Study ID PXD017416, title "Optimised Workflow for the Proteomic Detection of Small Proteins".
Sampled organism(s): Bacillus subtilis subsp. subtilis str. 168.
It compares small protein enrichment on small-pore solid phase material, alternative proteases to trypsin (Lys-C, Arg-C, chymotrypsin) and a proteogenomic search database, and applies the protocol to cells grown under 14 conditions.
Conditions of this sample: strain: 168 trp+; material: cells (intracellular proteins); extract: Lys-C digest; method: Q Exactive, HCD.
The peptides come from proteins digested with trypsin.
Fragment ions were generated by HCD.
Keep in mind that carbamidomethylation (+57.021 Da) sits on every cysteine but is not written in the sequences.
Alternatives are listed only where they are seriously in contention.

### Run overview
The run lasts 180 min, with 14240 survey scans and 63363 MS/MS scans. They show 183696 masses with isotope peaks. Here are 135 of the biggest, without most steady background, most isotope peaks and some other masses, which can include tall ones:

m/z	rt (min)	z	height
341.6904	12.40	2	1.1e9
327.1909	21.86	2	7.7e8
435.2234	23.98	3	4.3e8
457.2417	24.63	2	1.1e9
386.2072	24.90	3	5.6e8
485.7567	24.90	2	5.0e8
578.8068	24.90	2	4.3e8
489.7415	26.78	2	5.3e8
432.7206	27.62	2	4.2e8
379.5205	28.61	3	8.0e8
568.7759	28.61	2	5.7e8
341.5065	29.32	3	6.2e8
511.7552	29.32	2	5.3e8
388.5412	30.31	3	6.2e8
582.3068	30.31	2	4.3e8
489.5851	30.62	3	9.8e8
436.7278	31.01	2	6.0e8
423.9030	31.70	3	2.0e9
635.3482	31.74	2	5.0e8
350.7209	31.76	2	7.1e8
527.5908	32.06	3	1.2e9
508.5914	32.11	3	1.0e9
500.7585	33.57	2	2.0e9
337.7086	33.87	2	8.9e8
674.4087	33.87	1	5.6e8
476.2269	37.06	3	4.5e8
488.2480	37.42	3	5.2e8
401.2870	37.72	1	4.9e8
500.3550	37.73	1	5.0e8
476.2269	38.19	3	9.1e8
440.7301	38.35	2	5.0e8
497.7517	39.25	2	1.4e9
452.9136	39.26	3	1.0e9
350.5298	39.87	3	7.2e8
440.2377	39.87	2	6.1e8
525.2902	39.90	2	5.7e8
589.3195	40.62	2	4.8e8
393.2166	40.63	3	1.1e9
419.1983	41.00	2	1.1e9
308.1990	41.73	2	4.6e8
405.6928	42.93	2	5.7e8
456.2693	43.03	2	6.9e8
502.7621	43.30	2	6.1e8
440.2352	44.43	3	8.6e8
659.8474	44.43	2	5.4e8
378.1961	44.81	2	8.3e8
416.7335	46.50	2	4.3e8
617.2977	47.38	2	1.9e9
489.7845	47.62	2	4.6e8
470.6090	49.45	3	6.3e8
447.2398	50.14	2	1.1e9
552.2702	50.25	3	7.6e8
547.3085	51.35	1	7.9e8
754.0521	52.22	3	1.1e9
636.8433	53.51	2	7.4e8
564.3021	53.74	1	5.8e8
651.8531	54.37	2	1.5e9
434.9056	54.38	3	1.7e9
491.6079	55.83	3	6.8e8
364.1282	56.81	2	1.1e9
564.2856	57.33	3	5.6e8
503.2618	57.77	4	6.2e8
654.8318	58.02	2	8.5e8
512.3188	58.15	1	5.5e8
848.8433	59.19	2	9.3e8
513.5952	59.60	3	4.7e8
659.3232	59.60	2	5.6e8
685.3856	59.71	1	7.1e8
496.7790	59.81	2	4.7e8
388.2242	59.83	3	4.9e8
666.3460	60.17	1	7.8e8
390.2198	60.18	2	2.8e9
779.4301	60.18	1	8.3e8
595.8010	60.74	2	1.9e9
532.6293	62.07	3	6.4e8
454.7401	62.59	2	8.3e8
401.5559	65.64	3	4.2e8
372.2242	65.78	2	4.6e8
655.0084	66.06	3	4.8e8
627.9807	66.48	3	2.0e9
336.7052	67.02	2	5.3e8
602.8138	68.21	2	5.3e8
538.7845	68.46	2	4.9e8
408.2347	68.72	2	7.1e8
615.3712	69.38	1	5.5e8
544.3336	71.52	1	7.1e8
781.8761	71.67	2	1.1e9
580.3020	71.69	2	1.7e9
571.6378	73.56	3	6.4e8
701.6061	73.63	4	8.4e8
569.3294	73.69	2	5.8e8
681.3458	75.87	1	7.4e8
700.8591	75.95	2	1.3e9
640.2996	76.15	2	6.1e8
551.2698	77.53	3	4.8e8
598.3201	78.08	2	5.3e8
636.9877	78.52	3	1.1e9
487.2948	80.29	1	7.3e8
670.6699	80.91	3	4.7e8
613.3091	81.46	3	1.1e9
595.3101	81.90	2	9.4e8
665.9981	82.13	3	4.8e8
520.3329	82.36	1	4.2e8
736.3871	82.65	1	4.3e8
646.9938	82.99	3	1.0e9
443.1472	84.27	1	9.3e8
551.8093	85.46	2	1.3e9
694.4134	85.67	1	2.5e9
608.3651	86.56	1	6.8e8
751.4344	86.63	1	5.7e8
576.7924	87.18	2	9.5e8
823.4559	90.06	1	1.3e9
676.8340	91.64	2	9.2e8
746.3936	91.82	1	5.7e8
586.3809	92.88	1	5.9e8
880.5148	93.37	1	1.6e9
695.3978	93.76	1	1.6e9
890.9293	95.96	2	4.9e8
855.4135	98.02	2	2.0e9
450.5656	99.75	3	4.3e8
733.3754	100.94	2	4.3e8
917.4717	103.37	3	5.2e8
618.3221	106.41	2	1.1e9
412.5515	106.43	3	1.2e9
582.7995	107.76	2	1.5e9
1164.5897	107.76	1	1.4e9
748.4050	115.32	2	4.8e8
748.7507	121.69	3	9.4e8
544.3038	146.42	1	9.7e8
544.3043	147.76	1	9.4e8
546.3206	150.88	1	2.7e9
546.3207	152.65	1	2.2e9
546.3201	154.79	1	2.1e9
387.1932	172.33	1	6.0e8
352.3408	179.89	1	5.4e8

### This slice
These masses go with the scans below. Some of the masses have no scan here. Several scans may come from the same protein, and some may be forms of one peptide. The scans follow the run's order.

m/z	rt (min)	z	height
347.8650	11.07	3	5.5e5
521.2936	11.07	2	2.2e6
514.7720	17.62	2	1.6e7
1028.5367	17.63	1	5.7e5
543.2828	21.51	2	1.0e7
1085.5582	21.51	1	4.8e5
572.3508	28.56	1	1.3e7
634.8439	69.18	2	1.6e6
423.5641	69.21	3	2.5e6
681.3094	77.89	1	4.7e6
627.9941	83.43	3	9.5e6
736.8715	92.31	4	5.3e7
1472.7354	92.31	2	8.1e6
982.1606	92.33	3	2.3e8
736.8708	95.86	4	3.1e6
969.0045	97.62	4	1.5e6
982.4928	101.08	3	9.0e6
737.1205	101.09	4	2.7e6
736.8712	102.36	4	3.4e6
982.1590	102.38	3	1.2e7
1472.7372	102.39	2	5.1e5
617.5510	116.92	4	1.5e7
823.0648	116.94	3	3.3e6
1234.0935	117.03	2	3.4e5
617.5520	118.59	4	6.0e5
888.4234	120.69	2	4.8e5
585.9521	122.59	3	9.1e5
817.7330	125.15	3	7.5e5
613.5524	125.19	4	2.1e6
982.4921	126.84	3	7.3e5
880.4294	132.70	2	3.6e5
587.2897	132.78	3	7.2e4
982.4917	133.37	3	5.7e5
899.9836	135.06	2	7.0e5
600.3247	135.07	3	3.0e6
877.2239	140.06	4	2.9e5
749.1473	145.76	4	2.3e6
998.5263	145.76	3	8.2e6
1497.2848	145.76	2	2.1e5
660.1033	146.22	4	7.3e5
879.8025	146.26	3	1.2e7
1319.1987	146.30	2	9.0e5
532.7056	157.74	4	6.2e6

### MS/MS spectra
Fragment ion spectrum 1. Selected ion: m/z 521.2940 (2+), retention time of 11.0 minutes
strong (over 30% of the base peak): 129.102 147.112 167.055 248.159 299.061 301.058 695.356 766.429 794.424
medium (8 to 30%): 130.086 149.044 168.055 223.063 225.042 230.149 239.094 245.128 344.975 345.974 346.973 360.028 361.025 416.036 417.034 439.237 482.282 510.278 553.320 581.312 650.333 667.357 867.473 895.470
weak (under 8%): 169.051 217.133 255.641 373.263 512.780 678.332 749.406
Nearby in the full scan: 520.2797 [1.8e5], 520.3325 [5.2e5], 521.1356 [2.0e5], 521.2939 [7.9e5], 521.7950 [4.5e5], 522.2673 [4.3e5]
Leading candidate: RGPQAANVTK
Posterior probability: 99%
From: Cold shock protein CspB (cspB, P32081)
Fragment annotation:
129.102  y1-H2O
130.086  y1-NH3
147.112  y1
230.149  y2-H2O
248.159  y2
255.641  b5^2+
439.237  b4
482.282  a5
510.278  b5
512.780  precursor-NH3^2+
553.320  a6
581.312  b6
667.357  a7
678.332  b7-NH3
695.356  b7
766.429  a8
794.424  b8
867.473  a9
895.470  b9

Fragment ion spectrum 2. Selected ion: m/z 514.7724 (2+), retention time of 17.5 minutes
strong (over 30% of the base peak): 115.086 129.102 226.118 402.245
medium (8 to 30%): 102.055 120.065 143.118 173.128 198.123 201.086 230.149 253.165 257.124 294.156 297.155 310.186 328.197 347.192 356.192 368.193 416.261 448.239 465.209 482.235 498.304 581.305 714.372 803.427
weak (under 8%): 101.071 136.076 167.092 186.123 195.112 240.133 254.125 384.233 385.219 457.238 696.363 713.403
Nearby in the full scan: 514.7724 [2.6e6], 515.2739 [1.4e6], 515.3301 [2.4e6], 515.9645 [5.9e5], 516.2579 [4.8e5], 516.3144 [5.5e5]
Leading candidate: PQAANVTKEA
Posterior probability: 99%
From: Cold shock protein CspB (cspB, P32081)
Fragment annotation:
101.071  immonium Q
102.055  immonium E
198.123  a2
201.086  y2-H2O
226.118  b2
257.124  internal AAN
297.155  b3
347.192  y3
356.192  internal AANV
368.193  b4
448.239  y4
457.238  y9-H2O^2+
465.209  b5-NH3
482.235  b5
581.305  b6
714.372  y7-H2O
803.427  y8

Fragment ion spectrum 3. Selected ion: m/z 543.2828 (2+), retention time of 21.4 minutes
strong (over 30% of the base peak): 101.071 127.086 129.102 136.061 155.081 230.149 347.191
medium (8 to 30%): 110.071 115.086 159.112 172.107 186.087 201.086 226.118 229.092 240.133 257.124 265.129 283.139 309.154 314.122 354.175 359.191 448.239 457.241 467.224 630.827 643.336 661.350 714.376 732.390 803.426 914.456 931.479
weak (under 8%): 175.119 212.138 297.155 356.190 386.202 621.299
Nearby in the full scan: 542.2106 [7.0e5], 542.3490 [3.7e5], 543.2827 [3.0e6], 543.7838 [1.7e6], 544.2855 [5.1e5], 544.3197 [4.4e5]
Against scan 2, this peptide measures about 57.02 Da heavier. The peaks in common include that scan's y3, y4 and y8. Shifted by that mass: that scan's b2 to 283.139 (b3 here), b3 to 354.175 (b4 here).
Leading candidate: GPQAANVTKEA
Posterior probability: 99%
From: Cold shock protein CspB (cspB, P32081)
Fragment annotation:
101.071  immonium Q
127.086  a2
155.081  b2
186.087  internal AN
201.086  y2-H2O
212.138  internal TK-H2O
226.118  internal PQ
230.149  internal TK
257.124  internal AAN
265.129  b3-H2O
283.139  b3
297.155  internal PQA
347.191  y3
354.175  b4
356.190  internal AANV
359.191  internal TKE
386.202  internal ANVT
448.239  y4
457.241  y9-H2O^2+
621.299  b7-NH3
643.336  y6-H2O
661.350  y6
714.376  y7-H2O
732.390  y7
803.426  y8
914.456  y9-NH3
931.479  y9

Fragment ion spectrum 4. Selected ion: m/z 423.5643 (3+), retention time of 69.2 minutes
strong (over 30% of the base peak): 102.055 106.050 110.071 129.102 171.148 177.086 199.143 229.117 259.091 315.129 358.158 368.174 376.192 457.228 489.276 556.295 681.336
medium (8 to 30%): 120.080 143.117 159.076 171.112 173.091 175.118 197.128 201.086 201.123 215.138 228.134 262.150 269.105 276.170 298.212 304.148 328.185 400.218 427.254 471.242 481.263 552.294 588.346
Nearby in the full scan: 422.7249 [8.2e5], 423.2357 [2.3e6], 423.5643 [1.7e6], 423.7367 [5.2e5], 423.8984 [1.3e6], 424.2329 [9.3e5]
Leading candidate: VMHIAEVLNSR
Posterior probability: 99%
From: Lactate utilization protein A (lutA, O07020)
Fragment annotation:
102.055  immonium E
110.071  immonium H
175.118  y1
262.150  y2
368.174  b3
376.192  y3
489.276  y4
552.294  b5
588.346  y5
681.336  b6

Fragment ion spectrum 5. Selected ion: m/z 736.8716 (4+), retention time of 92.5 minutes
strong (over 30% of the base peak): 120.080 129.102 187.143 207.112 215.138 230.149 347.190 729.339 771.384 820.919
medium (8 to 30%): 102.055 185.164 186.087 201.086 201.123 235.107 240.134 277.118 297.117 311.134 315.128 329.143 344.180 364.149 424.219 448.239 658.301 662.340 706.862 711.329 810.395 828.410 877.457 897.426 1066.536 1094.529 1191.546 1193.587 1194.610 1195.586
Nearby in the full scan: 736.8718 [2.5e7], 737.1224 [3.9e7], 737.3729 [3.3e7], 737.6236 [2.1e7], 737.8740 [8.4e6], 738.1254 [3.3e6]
Leading candidate: TLEEGQAVSFEIVEGNRGPQAANVTKEA
Posterior probability: 90%
From: Cold shock protein CspB (cspB, P32081)
Fragment annotation:
102.055  immonium E
120.080  immonium F
186.087  internal GQ
187.143  a2
201.086  y2-H2O
201.123  internal VT
207.112  internal SF-CO
215.138  b2
230.149  internal TK
235.107  internal SF
277.118  internal FE
297.117  internal EGQ-H2O
315.128  internal EGQ
344.180  b3
347.190  y3
364.149  internal SFE
448.239  y4
658.301  b6
706.862  y14^2+
711.329  b7-H2O
729.339  b7
771.384  y15^2+
810.395  b8-H2O
820.919  y16^2+
828.410  b8
877.457  y17^2+
897.426  b9-H2O
1191.546  b11

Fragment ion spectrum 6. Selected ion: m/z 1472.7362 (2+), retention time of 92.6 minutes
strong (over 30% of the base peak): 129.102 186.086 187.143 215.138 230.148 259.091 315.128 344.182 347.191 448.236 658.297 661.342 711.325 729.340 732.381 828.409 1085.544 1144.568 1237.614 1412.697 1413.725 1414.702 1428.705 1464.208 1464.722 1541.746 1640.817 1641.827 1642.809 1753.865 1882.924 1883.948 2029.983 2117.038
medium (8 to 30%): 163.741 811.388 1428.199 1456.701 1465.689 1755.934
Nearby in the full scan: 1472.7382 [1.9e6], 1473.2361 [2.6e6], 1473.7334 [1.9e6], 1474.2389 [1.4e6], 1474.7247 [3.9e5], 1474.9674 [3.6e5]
The same neutral mass as scan 5, in a different charge state and at about the same time. Shared peaks include scan 5's b2, b3, b6, b7, b8, y3 and y4.
Leading candidate: TLEEGQAVSFEIVEGNRGPQAANVTKEA
Posterior probability: 99%
From: Cold shock protein CspB (cspB, P32081)
Fragment annotation:
186.086  internal GQ
187.143  a2
215.138  b2
230.148  internal TK
259.091  internal EE
315.128  internal EGQ
344.182  b3
347.191  y3
448.236  y4
658.297  b6
661.342  y6
711.325  b7-H2O
729.340  b7
732.381  y7
811.388  b8-NH3
828.409  b8
1085.544  y11
1412.697  y14
1428.199  b27^2+
1428.705  b27^2+ isotope
1464.208  precursor-NH3^2+
1464.722  precursor-NH3^2+ isotope
1541.746  y15
1640.817  y16
1641.827  y16 isotope
1882.924  y18
2029.983  y19
2117.038  y20

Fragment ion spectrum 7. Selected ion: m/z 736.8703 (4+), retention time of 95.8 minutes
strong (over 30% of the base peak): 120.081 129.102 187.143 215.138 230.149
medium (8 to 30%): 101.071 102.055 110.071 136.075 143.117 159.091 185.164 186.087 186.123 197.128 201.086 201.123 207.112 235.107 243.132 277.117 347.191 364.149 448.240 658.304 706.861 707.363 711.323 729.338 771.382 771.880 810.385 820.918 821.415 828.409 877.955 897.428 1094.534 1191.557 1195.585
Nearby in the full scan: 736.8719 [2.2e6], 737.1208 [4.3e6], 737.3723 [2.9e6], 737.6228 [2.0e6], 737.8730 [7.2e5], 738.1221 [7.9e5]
Same precursor as scan 5, but 3 min later. Recurring here: scan 5's b7, b8, b11, y3, y4, y14^2+, y15^2+ and y16^2+.
Leading candidate: TLEEGQAVSFEIVEGNRGPQAANVTKEA
Posterior probability: 90%
From: Cold shock protein CspB (cspB, P32081)
Fragment annotation:
101.071  immonium Q
102.055  immonium E
120.081  immonium F
186.087  internal GQ
187.143  a2
197.128  b2-H2O
201.086  y2-H2O
201.123  internal VT
207.112  internal SF-CO
215.138  b2
230.149  internal TK
235.107  internal SF
243.132  internal LE
277.117  internal FE
347.191  y3
364.149  internal SFE
448.240  y4
658.304  b6
706.861  y14^2+
707.363  y14^2+ isotope
711.323  b7-H2O
729.338  b7
771.382  y15^2+
771.880  y15^2+ isotope
810.385  b8-H2O
820.918  y16^2+
821.415  y16^2+ isotope
828.409  b8
897.428  b9-H2O
1191.557  b11

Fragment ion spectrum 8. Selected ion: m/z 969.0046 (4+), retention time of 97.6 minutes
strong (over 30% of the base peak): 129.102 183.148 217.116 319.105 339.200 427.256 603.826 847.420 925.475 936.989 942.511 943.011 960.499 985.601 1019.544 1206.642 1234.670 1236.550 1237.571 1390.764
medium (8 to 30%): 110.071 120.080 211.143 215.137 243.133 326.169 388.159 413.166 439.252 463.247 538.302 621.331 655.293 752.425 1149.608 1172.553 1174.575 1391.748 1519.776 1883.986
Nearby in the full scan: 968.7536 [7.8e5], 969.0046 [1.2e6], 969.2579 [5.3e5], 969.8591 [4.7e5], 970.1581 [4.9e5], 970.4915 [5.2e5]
Leading candidate: AINRM[Oxidation]GFEEATPIQAQ[Deamidated]TIPLGLSNKDVIGQAQTGTGK at M+1
Posterior probability: 25%
Other contenders: AINRM[Oxidation]GFEEATPIQAQTIPLGLSN[Deamidated]KDVIGQAQTGTGK at M+1 (15%); AINRM[Oxidation]GFEEATPIQAQTIPLGLSNKDVIGQAQTGTGK at M+2 (10%)
From: DEAD-box ATP-dependent RNA helicase CshA (cshA, P96614), if the peptide is right
Fragment annotation (best match):
120.080  immonium F
129.102  y1-H2O
463.247  y5
538.302  b5-CH4SO
847.420  y9
942.511  y19^2+
943.011  y19^2+ isotope
960.499  y10
1149.608  y23^2+
1172.553  b11-CH4SO
1174.575  y12
1236.550  b11
1883.986  y19

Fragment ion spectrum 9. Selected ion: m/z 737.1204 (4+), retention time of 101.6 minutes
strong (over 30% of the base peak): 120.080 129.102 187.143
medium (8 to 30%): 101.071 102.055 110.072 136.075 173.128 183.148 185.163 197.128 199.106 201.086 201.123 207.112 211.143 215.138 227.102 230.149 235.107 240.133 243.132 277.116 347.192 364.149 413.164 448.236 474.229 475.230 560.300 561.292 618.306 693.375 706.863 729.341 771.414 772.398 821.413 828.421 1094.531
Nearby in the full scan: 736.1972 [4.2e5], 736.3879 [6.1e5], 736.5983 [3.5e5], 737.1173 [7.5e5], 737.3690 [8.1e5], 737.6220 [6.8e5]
Leading candidate: TLEEGQAVSFEIVEGNRGPQAANVTKEA at M+1
Posterior probability: 40%
Other contenders: TLEEGQAVSFEIVEGNRGPQAAN[Deamidated]VTKEA (5%); TLEEGQAVSFEIVEGN[Deamidated]RGPQAANVTKEA (5%)
From: Cold shock protein CspB (cspB, P32081), if the peptide is right
Fragment annotation (best match):
101.071  immonium Q
102.055  immonium E
120.080  immonium F
187.143  a2
197.128  b2-H2O
201.086  y2-H2O
215.138  b2
347.192  y3
364.149  internal SFE
448.236  y4
706.863  y14^2+
729.341  b7
828.421  b8

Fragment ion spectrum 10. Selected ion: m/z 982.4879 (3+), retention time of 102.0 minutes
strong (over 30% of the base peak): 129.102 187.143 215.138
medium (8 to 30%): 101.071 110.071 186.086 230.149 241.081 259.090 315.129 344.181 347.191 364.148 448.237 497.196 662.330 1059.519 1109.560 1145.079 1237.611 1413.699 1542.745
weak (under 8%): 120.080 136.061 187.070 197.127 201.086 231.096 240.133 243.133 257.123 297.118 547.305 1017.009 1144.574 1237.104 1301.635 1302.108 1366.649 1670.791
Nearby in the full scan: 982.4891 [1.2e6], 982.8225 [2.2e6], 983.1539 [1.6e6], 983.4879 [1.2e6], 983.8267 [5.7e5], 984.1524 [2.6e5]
Compared with scan 6, the neutral mass is about 0.98 Da heavier. Recurring here: that scan's b2, b3, y3 and y4. Moved by the same mass: scan 6's y6 to 662.330, y14 to 1413.699, y15 to 1542.745.
Leading candidate: TLEEGQAVSFEIVEGNRGPQAAN[Deamidated]VTKEA
Posterior probability: 80%
Other contenders: TLEEGQAVSFEIVEGN[Deamidated]RGPQAANVTKEA (5%)
From: Cold shock protein CspB (cspB, P32081)
Fragment annotation (best match):
101.071  immonium Q
120.080  immonium F
186.086  internal GQ
187.070  internal EG
187.143  a2
197.127  b2-H2O
201.086  y2-H2O
215.138  b2
230.149  internal TK
231.096  internal EE-CO
241.081  internal EE-H2O
243.133  internal LE
257.123  internal GQA
259.090  internal EE
297.118  internal EGQ-H2O
315.129  internal EGQ
344.181  b3
347.191  y3
364.148  internal SFE
448.237  y4
547.305  y5
662.330  y6
1059.519  y20^2+
1144.574  y22^2+
1237.104  y24^2+
1237.611  y24^2+ isotope
1301.635  y25^2+
1413.699  y14
1542.745  y15

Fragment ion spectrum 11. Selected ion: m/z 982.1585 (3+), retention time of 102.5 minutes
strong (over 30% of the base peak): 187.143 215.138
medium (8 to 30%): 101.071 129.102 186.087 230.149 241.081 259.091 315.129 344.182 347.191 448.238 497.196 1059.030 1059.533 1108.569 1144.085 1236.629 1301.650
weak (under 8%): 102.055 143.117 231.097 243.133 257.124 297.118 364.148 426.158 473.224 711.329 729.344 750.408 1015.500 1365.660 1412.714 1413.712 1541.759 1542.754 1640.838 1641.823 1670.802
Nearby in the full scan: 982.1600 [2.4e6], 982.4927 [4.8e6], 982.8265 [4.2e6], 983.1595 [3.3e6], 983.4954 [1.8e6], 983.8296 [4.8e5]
The same neutral mass as scan 7, in a different charge state, but 7 min later. The peaks in common include that scan's b2, b7, y3 and y4.
Leading candidate: TLEEGQAVSFEIVEGNRGPQAANVTKEA
Posterior probability: 90%
From: Cold shock protein CspB (cspB, P32081)
Fragment annotation:
101.071  immonium Q
102.055  immonium E
186.087  internal GQ
187.143  a2
215.138  b2
230.149  internal TK
231.097  internal EE-CO
241.081  internal EE-H2O
243.133  internal LE
257.124  internal GQA
259.091  internal EE
297.118  internal EGQ-H2O
315.129  internal EGQ
344.182  b3
347.191  y3
364.148  internal SFE
448.238  y4
473.224  b4
711.329  b7-H2O
729.344  b7
1015.500  y19^2+
1059.030  y20^2+
1059.533  y20^2+ isotope
1108.569  y21^2+
1144.085  y22^2+
1236.629  y24^2+
1365.660  y26^2+
1412.714  y14
1413.712  y27-NH3^2+
1541.759  y15
1542.754  y15 isotope
1640.838  y16

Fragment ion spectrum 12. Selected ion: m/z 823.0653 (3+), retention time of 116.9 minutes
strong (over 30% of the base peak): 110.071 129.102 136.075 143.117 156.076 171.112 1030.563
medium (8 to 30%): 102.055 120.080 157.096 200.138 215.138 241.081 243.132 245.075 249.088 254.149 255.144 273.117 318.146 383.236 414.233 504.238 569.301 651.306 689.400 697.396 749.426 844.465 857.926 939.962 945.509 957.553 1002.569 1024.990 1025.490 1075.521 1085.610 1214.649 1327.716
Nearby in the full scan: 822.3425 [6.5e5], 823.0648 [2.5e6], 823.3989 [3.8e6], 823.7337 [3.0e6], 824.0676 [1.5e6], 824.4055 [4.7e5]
Leading candidate: GIM[Oxidation]TGNYEEEIEQLFKGEKVH
Posterior probability: 99%
From: Methylthioribose-1-phosphate isomerase (mtnA, O31662)
Fragment annotation:
102.055  immonium E
110.071  immonium H
120.080  immonium F
136.075  immonium Y
143.117  a2
156.076  y1
171.112  b2
215.138  internal EI-CO
243.132  internal EI
249.088  internal M[Oxidation]T
254.149  b3-CH4SO
255.144  y2
273.117  internal TGN
318.146  b3
383.236  y3
414.233  internal GEKV
569.301  y5
697.396  y6
844.465  y7
857.926  y14^2+
957.553  y8
1024.990  y17^2+
1025.490  y17^2+ isotope
1075.521  y18^2+
1085.610  y9
1214.649  y10
1327.716  y11

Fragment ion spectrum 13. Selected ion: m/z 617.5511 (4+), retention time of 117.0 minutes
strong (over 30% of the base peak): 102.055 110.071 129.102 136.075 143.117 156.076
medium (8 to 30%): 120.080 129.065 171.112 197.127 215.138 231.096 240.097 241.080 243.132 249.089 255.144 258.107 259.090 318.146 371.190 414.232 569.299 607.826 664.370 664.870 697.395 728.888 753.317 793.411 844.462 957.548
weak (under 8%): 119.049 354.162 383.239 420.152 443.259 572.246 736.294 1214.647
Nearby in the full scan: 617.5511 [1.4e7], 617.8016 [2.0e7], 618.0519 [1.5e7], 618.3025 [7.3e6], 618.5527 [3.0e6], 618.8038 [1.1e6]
The same neutral mass as scan 12, at another charge and at about the same time. Shared peaks include scan 12's y1, y2, y3, y5, y6, y7, y8 and y10.
Leading candidate: GIM[Oxidation]TGNYEEEIEQLFKGEKVH
Posterior probability: 99%
From: Methylthioribose-1-phosphate isomerase (mtnA, O31662)
Fragment annotation:
102.055  immonium E
110.071  immonium H
120.080  immonium F
136.075  immonium Y
143.117  a2
156.076  y1
171.112  b2
215.138  internal EI-CO
231.096  internal EE-CO
240.097  internal EQ-H2O
241.080  internal EE-H2O
243.132  internal EI
249.089  internal M[Oxidation]T
255.144  y2
258.107  internal EQ
259.090  internal EE
318.146  b3
371.190  internal IEQ
383.239  y3
414.232  internal GEKV
420.152  internal M[Oxidation]TGN
443.259  internal KGEK
569.299  y5
572.246  b6-H2O
607.826  y10^2+
664.370  y11^2+
664.870  y11^2+ isotope
697.395  y6
728.888  y12^2+
736.294  b7-NH3
753.317  b7
793.411  y13^2+
844.462  y7
957.548  y8
1214.647  y10

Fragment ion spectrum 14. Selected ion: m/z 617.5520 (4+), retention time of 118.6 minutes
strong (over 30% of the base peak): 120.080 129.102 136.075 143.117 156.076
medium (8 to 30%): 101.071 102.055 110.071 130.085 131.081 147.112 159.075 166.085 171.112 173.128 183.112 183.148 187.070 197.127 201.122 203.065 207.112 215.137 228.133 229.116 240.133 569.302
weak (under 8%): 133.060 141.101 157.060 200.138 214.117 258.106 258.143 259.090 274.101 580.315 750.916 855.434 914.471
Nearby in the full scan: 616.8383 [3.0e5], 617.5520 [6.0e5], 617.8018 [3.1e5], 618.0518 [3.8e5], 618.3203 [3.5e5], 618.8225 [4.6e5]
Same precursor as scan 13, but 2 min later. Recurring here: scan 13's b2, y1 and y5.
Leading candidate: GIM[Oxidation]TGNYEEEIEQLFKGEKVH
Posterior probability: 60%
From: Methylthioribose-1-phosphate isomerase (mtnA, O31662), if the peptide is right
Fragment annotation:
101.071  immonium Q
102.055  immonium E
110.071  immonium H
120.080  immonium F
136.075  immonium Y
143.117  a2
156.076  y1
171.112  b2
569.302  y5

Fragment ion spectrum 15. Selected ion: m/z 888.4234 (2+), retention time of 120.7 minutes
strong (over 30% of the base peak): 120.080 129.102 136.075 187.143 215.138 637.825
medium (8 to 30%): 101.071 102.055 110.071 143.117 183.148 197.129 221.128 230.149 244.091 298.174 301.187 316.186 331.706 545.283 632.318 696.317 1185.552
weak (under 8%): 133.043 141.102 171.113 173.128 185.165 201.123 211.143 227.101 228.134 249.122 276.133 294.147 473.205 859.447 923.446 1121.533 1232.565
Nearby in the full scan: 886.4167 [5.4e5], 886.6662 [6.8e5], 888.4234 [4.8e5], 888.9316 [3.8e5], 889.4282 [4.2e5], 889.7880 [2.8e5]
Leading candidate: TITFQDFNLSSDLM[Oxidation]K
Posterior probability: 90%
From: DEAD-box ATP-dependent RNA helicase CshA (cshA, P96614)
Fragment annotation:
101.071  immonium Q
120.080  immonium F
129.102  y1-H2O
187.143  a2
197.129  b2-H2O
215.138  b2
230.149  y2-CH4SO
294.147  y2
298.174  b3-H2O
316.186  b3
632.318  y6-CH4SO
696.317  y6
859.447  y8-CH4SO
923.446  y8
1185.552  y10

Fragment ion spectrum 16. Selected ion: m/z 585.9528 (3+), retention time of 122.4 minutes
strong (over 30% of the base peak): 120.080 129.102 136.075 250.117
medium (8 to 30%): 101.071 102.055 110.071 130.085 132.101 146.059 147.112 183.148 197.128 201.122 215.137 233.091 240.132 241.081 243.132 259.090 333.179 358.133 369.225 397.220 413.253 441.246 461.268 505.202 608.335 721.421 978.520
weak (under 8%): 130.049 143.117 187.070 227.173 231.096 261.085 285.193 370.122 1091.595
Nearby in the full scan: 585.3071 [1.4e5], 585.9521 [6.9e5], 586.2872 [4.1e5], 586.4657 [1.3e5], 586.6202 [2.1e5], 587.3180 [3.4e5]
Leading candidate: NYEEEIEQLFKGEK
Posterior probability: 99%
From: Methylthioribose-1-phosphate isomerase (mtnA, O31662)
Fragment annotation:
101.071  immonium Q
102.055  immonium E
120.080  immonium F
129.102  y1-H2O
130.085  y1-NH3
136.075  immonium Y
147.112  y1
250.117  a2
261.085  b2-NH3
333.179  y3
461.268  y4
608.335  y5
721.421  y6
978.520  y8
1091.595  y9

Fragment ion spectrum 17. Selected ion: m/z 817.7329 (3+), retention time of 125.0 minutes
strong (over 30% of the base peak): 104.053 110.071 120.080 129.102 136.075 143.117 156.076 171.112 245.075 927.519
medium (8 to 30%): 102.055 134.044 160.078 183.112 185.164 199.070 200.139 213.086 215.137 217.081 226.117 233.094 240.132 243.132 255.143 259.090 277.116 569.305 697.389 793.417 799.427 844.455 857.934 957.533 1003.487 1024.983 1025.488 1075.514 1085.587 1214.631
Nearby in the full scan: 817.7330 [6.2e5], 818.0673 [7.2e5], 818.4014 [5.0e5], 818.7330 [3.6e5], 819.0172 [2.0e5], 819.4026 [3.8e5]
Compared with scan 12, this peptide measures about 16.00 Da lighter. Shared peaks include that scan's y6, y7, y8, y9, y10, y14^2+, y17^2+ and y18^2+.
Leading candidate: GIMTGNYEEEIEQLFKGEKVH
Posterior probability: 99%
From: Methylthioribose-1-phosphate isomerase (mtnA, O31662)
Fragment annotation:
102.055  immonium E
104.053  immonium M
110.071  immonium H
120.080  immonium F
136.075  immonium Y
143.117  a2
156.076  y1
171.112  b2
215.137  internal EI-CO
233.094  internal MT
243.132  internal EI
255.143  y2
259.090  internal EE
569.305  y5
697.389  y6
793.417  y13^2+
844.455  y7
857.934  y14^2+
957.533  y8
1024.983  y17^2+
1025.488  y17^2+ isotope
1075.514  y18^2+
1085.587  y9
1214.631  y10

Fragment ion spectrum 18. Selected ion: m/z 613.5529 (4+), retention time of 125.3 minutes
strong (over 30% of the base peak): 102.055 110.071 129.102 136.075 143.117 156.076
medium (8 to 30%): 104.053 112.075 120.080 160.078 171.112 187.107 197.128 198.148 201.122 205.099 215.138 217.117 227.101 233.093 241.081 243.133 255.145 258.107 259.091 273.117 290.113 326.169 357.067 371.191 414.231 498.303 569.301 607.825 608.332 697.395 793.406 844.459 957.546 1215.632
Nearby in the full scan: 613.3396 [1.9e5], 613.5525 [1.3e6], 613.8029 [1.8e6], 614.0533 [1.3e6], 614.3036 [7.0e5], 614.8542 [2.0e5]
The same neutral mass as scan 17, in a different charge state and at about the same time. The peaks in common include that scan's b2, y1, y2, y5, y6, y7, y8 and y13^2+.
Leading candidate: GIMTGNYEEEIEQLFKGEKVH
Posterior probability: 90%
From: Methylthioribose-1-phosphate isomerase (mtnA, O31662)
Fragment annotation:
102.055  immonium E
104.053  immonium M
110.071  immonium H
120.080  immonium F
136.075  immonium Y
143.117  a2
156.076  y1
171.112  b2
205.099  internal MT-CO
215.138  internal EI-CO
233.093  internal MT
241.081  internal EE-H2O
243.133  internal EI
255.145  y2
258.107  internal EQ
259.091  internal EE
273.117  internal TGN
290.113  internal MTG
371.191  internal IEQ
414.231  internal GEKV
569.301  y5
607.825  y10^2+
608.332  y10^2+ isotope
697.395  y6
793.406  y13^2+
844.459  y7
957.546  y8

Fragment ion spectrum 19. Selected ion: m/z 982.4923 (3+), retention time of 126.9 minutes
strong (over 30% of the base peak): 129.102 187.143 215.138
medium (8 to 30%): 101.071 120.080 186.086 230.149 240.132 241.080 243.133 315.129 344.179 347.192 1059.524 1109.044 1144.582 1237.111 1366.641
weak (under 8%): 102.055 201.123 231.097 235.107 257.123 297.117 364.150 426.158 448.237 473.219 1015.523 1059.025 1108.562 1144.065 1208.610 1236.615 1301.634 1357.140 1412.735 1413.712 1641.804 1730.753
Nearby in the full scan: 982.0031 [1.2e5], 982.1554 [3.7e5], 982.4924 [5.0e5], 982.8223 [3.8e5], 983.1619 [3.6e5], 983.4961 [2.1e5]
Leading candidate: TLEEGQAVSFEIVEGN[Deamidated]RGPQAANVTKEA
Posterior probability: 30%
Other contenders: TLEEGQAVSFEIVEGNRGPQAAN[Deamidated]VTKEA (25%); TLEEGQAVSFEIVEGNRGPQ[Deamidated]AANVTKEA (20%)
From: Cold shock protein CspB (cspB, P32081), if the peptide is right
Fragment annotation (best match):
101.071  immonium Q
102.055  immonium E
120.080  immonium F
186.086  internal GQ
187.143  a2
201.123  internal VT
215.138  b2
230.149  internal TK
235.107  internal SF
243.133  internal LE
257.123  internal GQA
297.117  internal EGQ-H2O
315.129  internal EGQ
344.179  b3
347.192  y3
364.150  internal SFE
448.237  y4
473.219  b4
1059.524  y20^2+
1109.044  y21^2+
1144.582  y22^2+
1208.610  y23^2+
1237.111  y24^2+
1301.634  y25^2+
1357.140  y26-H2O^2+
1413.712  y14
1641.804  y16

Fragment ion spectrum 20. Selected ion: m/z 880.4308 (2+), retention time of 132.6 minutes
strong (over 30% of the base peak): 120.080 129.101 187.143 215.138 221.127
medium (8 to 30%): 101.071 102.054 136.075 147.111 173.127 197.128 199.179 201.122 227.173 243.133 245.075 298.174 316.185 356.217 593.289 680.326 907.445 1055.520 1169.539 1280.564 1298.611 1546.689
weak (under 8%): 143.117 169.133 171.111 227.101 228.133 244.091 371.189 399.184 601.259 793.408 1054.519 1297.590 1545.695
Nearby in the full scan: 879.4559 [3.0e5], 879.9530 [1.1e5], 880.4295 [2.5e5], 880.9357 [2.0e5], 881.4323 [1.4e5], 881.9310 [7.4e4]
Compared with scan 15, this peptide measures about 15.99 Da lighter. Recurring here: that scan's b2 and b3. Moved by the same mass: that scan's y6 to 680.326, y8 to 907.445.
Leading candidate: TITFQDFNLSSDLMK
Posterior probability: 99%
From: DEAD-box ATP-dependent RNA helicase CshA (cshA, P96614)
Fragment annotation:
101.071  immonium Q
120.080  immonium F
129.101  y1-H2O
147.111  y1
173.127  internal LS-CO
187.143  a2
197.128  b2-H2O
201.122  internal LS
215.138  b2
228.133  internal NL
244.091  internal QD
298.174  b3-H2O
316.185  b3
593.289  y5
680.326  y6
793.408  y7
907.445  y8
1054.519  y9
1169.539  y10
1280.564  y11-NH3
1297.590  y11
1545.695  y13

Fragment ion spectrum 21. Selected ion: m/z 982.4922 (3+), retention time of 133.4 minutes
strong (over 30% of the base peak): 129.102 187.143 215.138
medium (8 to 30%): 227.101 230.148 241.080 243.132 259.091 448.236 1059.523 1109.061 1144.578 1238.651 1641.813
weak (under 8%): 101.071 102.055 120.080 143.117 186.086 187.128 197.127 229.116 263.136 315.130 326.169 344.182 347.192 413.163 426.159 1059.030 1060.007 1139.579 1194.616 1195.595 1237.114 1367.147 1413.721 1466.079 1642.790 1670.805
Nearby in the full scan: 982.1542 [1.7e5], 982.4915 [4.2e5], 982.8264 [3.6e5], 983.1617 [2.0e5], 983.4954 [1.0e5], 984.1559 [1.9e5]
Leading candidate: TLEEGQAVSFEIVEGN[Deamidated]RGPQAANVTKEA
Posterior probability: 30%
Other contenders: TLEEGQAVSFEIVEGNRGPQAAN[Deamidated]VTKEA (30%); TLEEGQAVSFEIVEGNRGPQ[Deamidated]AANVTKEA (25%)
From: Cold shock protein CspB (cspB, P32081)
Fragment annotation (best match):
101.071  immonium Q
102.055  immonium E
120.080  immonium F
186.086  internal GQ
187.143  a2
197.127  b2-H2O
215.138  b2
229.116  internal VE
230.148  internal TK
241.080  internal EE-H2O
243.132  internal LE
259.091  internal EE
315.130  internal EGQ
326.169  b3-H2O
344.182  b3
347.192  y3
448.236  y4
1059.523  y20^2+
1109.061  y21^2+
1144.578  y22^2+
1237.114  y24^2+
1413.721  y14
1641.813  y16

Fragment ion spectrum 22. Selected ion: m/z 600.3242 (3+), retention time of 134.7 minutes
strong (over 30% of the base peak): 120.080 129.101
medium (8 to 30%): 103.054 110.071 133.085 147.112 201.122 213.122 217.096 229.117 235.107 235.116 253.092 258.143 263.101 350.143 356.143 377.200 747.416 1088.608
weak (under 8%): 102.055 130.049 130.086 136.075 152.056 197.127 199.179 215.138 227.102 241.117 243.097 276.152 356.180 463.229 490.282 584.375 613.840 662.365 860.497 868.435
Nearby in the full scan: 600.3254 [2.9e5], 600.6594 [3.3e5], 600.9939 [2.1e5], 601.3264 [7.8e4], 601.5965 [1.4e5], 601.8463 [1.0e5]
Leading candidate: FDITPHDLISGIITEK
Posterior probability: 99%
From: Methylthioribose-1-phosphate isomerase (mtnA, O31662)
Fragment annotation:
102.055  immonium E
110.071  immonium H
120.080  immonium F
129.101  y1-H2O
130.086  y1-NH3
147.112  y1
197.127  internal IT-H2O
201.122  internal IS
215.138  internal IT
229.117  internal DI
235.107  a2
235.116  internal PH
253.092  internal HD
258.143  y2-H2O
263.101  b2
276.152  y2
350.143  internal PHD
377.200  y3
463.229  internal PHDL
490.282  y4
747.416  y7
860.497  y8
1088.608  y10

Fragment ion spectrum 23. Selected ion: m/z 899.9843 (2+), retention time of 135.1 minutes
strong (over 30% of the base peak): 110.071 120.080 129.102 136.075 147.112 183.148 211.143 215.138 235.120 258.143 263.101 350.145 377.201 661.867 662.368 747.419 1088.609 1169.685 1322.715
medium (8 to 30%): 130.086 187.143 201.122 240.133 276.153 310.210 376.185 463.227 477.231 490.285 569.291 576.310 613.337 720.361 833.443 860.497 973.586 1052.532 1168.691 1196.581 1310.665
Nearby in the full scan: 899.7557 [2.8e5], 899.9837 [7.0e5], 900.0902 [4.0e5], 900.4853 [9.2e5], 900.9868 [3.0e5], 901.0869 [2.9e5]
Same neutral mass as scan 22, at another charge and at about the same time. Recurring here: scan 22's b2, y1, y2, y3, y4, y7, y8 and y10.
Leading candidate: FDITPHDLISGIITEK
Posterior probability: 99%
From: Methylthioribose-1-phosphate isomerase (mtnA, O31662)
Fragment annotation:
110.071  immonium H
120.080  immonium F
129.102  y1-H2O
130.086  y1-NH3
147.112  y1
187.143  internal IT-CO
201.122  internal IS
215.138  internal IT
235.120  internal PH
258.143  y2-H2O
263.101  b2
276.153  y2
350.145  internal PHD
376.185  b3
377.201  y3
463.227  internal PHDL
477.231  b4
490.285  y4
576.310  internal PHDLI
613.337  y11^2+
661.867  y12^2+
662.368  y12^2+ isotope
747.419  y7
860.497  y8
973.586  y9
1052.532  b9
1088.609  y10
1196.581  b11
1322.715  y12

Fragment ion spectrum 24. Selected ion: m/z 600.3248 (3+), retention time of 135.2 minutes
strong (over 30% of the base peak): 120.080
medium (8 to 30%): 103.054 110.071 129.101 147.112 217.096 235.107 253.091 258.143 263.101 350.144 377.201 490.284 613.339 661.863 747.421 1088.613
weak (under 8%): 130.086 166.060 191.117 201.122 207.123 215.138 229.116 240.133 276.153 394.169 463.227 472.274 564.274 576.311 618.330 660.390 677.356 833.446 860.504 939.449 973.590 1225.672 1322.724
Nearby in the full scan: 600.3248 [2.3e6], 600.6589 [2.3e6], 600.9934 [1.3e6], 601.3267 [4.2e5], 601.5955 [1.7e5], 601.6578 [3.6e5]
Same neutral mass as scan 23, in a different charge state and at about the same time. Recurring here: that scan's y4, y7, y8, y9, y10, y11^2+, y12 and y12^2+.
Leading candidate: FDITPHDLISGIITEK
Posterior probability: 99%
From: Methylthioribose-1-phosphate isomerase (mtnA, O31662)
Fragment annotation:
110.071  immonium H
120.080  immonium F
129.101  y1-H2O
130.086  y1-NH3
147.112  y1
201.122  internal IS
215.138  internal IT
229.116  internal DI
235.107  a2
253.091  internal HD
258.143  y2-H2O
263.101  b2
276.153  y2
350.144  internal PHD
377.201  y3
463.227  internal PHDL
472.274  y4-H2O
490.284  y4
576.311  internal PHDLI
613.339  y11^2+
660.390  y6
661.863  y12^2+
747.421  y7
860.504  y8
939.449  b8
973.590  y9
1088.613  y10
1225.672  y11
1322.724  y12

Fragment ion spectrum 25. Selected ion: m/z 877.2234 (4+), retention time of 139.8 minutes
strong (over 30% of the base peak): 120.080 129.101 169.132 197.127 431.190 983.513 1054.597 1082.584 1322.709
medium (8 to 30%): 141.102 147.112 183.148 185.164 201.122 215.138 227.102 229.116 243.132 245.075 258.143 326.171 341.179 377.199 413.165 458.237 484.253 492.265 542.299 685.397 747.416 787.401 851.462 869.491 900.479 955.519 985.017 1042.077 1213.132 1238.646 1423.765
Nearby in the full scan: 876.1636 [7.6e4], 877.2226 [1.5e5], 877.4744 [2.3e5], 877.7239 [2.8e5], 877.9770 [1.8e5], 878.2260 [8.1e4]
Relative to scan 23, this peptide measures about 1706.91 Da heavier. Recurring here: scan 23's y1, y3, y7 and y12.
Leading candidate: ISGVRTAPSNVPVFNPAFDITPHDLISGIITEK
Posterior probability: 90%
From: Methylthioribose-1-phosphate isomerase (mtnA, O31662)
Fragment annotation:
120.080  immonium F
129.101  y1-H2O
147.112  y1
169.132  internal VP-CO
197.127  internal VP
201.122  b2
215.138  internal IT
229.116  internal DI
258.143  b3
377.199  y3
431.190  internal PAFD
458.237  internal PVFN
492.265  b10^2+
685.397  b7
747.416  y7
851.462  b9-H2O
869.491  b9
955.519  a10
983.513  b10
1054.597  a11
1082.584  b11
1322.709  y12
1423.765  y13

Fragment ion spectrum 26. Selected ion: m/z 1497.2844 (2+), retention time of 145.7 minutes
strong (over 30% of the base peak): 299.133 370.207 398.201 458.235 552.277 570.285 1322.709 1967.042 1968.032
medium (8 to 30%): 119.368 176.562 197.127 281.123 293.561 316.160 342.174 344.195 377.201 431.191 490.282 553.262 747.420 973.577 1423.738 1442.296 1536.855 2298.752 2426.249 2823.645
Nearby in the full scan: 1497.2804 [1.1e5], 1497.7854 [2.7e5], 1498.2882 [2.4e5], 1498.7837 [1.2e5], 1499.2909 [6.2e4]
Compared with scan 25, this peptide measures about 512.31 Da lighter. Recurring here: scan 25's y3, y7 and y12. Shifted by that mass: scan 25's b11 to 570.285 (b6 here).
Leading candidate: TAPSNVPVFNPAFDITPHDLISGIITEK
Posterior probability: 90%
From: Methylthioribose-1-phosphate isomerase (mtnA, O31662)
Fragment annotation:
281.123  internal PSN-H2O
299.133  internal PSN
344.195  internal PVF
377.201  y3
398.201  internal PSNV
431.191  internal PAFD
458.235  internal PVFN
490.282  y4
552.277  b6-H2O
553.262  b6-NH3
570.285  b6
747.420  y7
973.577  y9
1322.709  y12
1536.855  y14
1967.042  y18
1968.032  y18 isotope

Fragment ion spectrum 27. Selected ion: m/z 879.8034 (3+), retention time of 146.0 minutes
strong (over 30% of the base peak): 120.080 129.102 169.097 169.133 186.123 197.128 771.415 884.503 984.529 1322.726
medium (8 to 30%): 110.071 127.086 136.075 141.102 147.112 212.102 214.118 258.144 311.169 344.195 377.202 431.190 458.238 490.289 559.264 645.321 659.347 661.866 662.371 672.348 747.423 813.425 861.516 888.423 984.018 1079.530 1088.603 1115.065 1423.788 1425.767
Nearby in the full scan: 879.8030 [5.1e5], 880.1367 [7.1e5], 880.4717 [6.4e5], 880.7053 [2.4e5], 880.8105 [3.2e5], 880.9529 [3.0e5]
Against scan 26, this peptide measures about 356.17 Da lighter. The peaks in common include that scan's y3, y4, y7 and y12. Shifted by that mass: scan 26's b6 to 214.118 (b2 here).
Leading candidate: NVPVFNPAFDITPHDLISGIITEK
Posterior probability: 90%
From: Methylthioribose-1-phosphate isomerase (mtnA, O31662)
Fragment annotation:
110.071  immonium H
120.080  immonium F
129.102  y1-H2O
147.112  y1
186.123  a2
214.118  b2
258.144  y2-H2O
311.169  b3
344.195  internal PVF
377.202  y3
431.190  internal PAFD
458.238  internal PVFN
490.289  y4
645.321  internal PAFDIT
661.866  y12^2+
662.371  y12^2+ isotope
747.423  y7
984.018  y18^2+
1322.726  y12

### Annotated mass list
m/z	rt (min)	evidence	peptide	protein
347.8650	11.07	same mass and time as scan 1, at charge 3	RGPQAANVTK	cspB
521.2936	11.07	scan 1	RGPQAANVTK	cspB
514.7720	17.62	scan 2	PQAANVTKEA	cspB
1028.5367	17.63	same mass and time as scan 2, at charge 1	PQAANVTKEA	cspB
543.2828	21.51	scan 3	GPQAANVTKEA	cspB
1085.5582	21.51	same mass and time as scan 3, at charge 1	GPQAANVTKEA	cspB
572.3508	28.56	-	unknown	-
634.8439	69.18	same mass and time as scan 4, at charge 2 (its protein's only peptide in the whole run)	VMHIAEVLNSR	lutA (rests on one peptide)
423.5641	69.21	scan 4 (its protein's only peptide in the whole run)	VMHIAEVLNSR	lutA (rests on one peptide)
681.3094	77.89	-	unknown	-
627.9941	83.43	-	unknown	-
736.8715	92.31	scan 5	TLEEGQAVSFEIVEGNRGPQAANVTKEA	cspB
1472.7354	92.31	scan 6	TLEEGQAVSFEIVEGNRGPQAANVTKEA	cspB
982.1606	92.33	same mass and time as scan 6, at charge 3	TLEEGQAVSFEIVEGNRGPQAANVTKEA	cspB
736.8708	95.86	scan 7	TLEEGQAVSFEIVEGNRGPQAANVTKEA	cspB
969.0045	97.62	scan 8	AINRM[Oxidation]GFEEATPIQAQ[Deamidated]TIPLGLSNKDVIGQAQTGTGK at M+1 (only a guess)	cshA, if the peptide is right
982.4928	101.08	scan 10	TLEEGQAVSFEIVEGNRGPQAAN[Deamidated]VTKEA (site uncertain)	cspB
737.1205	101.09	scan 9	TLEEGQAVSFEIVEGNRGPQAANVTKEA at M+1 (only a guess)	cspB, if the peptide is right
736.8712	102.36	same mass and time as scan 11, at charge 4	TLEEGQAVSFEIVEGNRGPQAANVTKEA	cspB
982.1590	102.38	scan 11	TLEEGQAVSFEIVEGNRGPQAANVTKEA	cspB
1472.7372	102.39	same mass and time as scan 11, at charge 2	TLEEGQAVSFEIVEGNRGPQAANVTKEA	cspB
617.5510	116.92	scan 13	GIM[Oxidation]TGNYEEEIEQLFKGEKVH	mtnA
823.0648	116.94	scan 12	GIM[Oxidation]TGNYEEEIEQLFKGEKVH	mtnA
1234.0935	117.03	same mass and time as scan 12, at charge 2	GIM[Oxidation]TGNYEEEIEQLFKGEKVH	mtnA
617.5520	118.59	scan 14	GIM[Oxidation]TGNYEEEIEQLFKGEKVH (uncertain)	mtnA, if the peptide is right
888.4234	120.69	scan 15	TITFQDFNLSSDLM[Oxidation]K	cshA
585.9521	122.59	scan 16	NYEEEIEQLFKGEK	mtnA
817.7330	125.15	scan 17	GIMTGNYEEEIEQLFKGEKVH	mtnA
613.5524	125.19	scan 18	GIMTGNYEEEIEQLFKGEKVH	mtnA
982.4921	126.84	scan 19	TLEEGQAVSFEIVEGN[Deamidated]RGPQAANVTKEA (only a guess)	cspB, if the peptide is right
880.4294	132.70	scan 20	TITFQDFNLSSDLMK	cshA
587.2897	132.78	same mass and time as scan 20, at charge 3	TITFQDFNLSSDLMK	cshA
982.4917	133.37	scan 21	TLEEGQAVSFEIVEGN[Deamidated]RGPQAANVTKEA (site uncertain)	cspB
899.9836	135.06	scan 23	FDITPHDLISGIITEK	mtnA
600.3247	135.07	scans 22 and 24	FDITPHDLISGIITEK	mtnA
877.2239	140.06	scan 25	ISGVRTAPSNVPVFNPAFDITPHDLISGIITEK	mtnA
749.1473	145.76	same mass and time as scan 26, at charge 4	TAPSNVPVFNPAFDITPHDLISGIITEK	mtnA
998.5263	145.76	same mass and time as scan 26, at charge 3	TAPSNVPVFNPAFDITPHDLISGIITEK	mtnA
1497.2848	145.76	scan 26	TAPSNVPVFNPAFDITPHDLISGIITEK	mtnA
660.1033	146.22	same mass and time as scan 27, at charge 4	NVPVFNPAFDITPHDLISGIITEK	mtnA
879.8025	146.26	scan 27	NVPVFNPAFDITPHDLISGIITEK	mtnA
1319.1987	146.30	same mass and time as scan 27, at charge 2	NVPVFNPAFDITPHDLISGIITEK	mtnA
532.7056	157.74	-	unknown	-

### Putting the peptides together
- Scans 1, 2, 3, 5, 6, 7, 10, 11 and 21: 4 peptides of Cold shock protein CspB (cspB, P32081). These scans cover residues 40-67 of its 67 residues. Scans 9 and 19 may belong here too.
- Scans 12, 13, 16, 17, 18, 22, 23, 24, 25, 26 and 27: 6 peptides of Methylthioribose-1-phosphate isomerase (mtnA, O31662). These scans cover residues 300-353 of its 353 residues. Scan 14 may belong here too.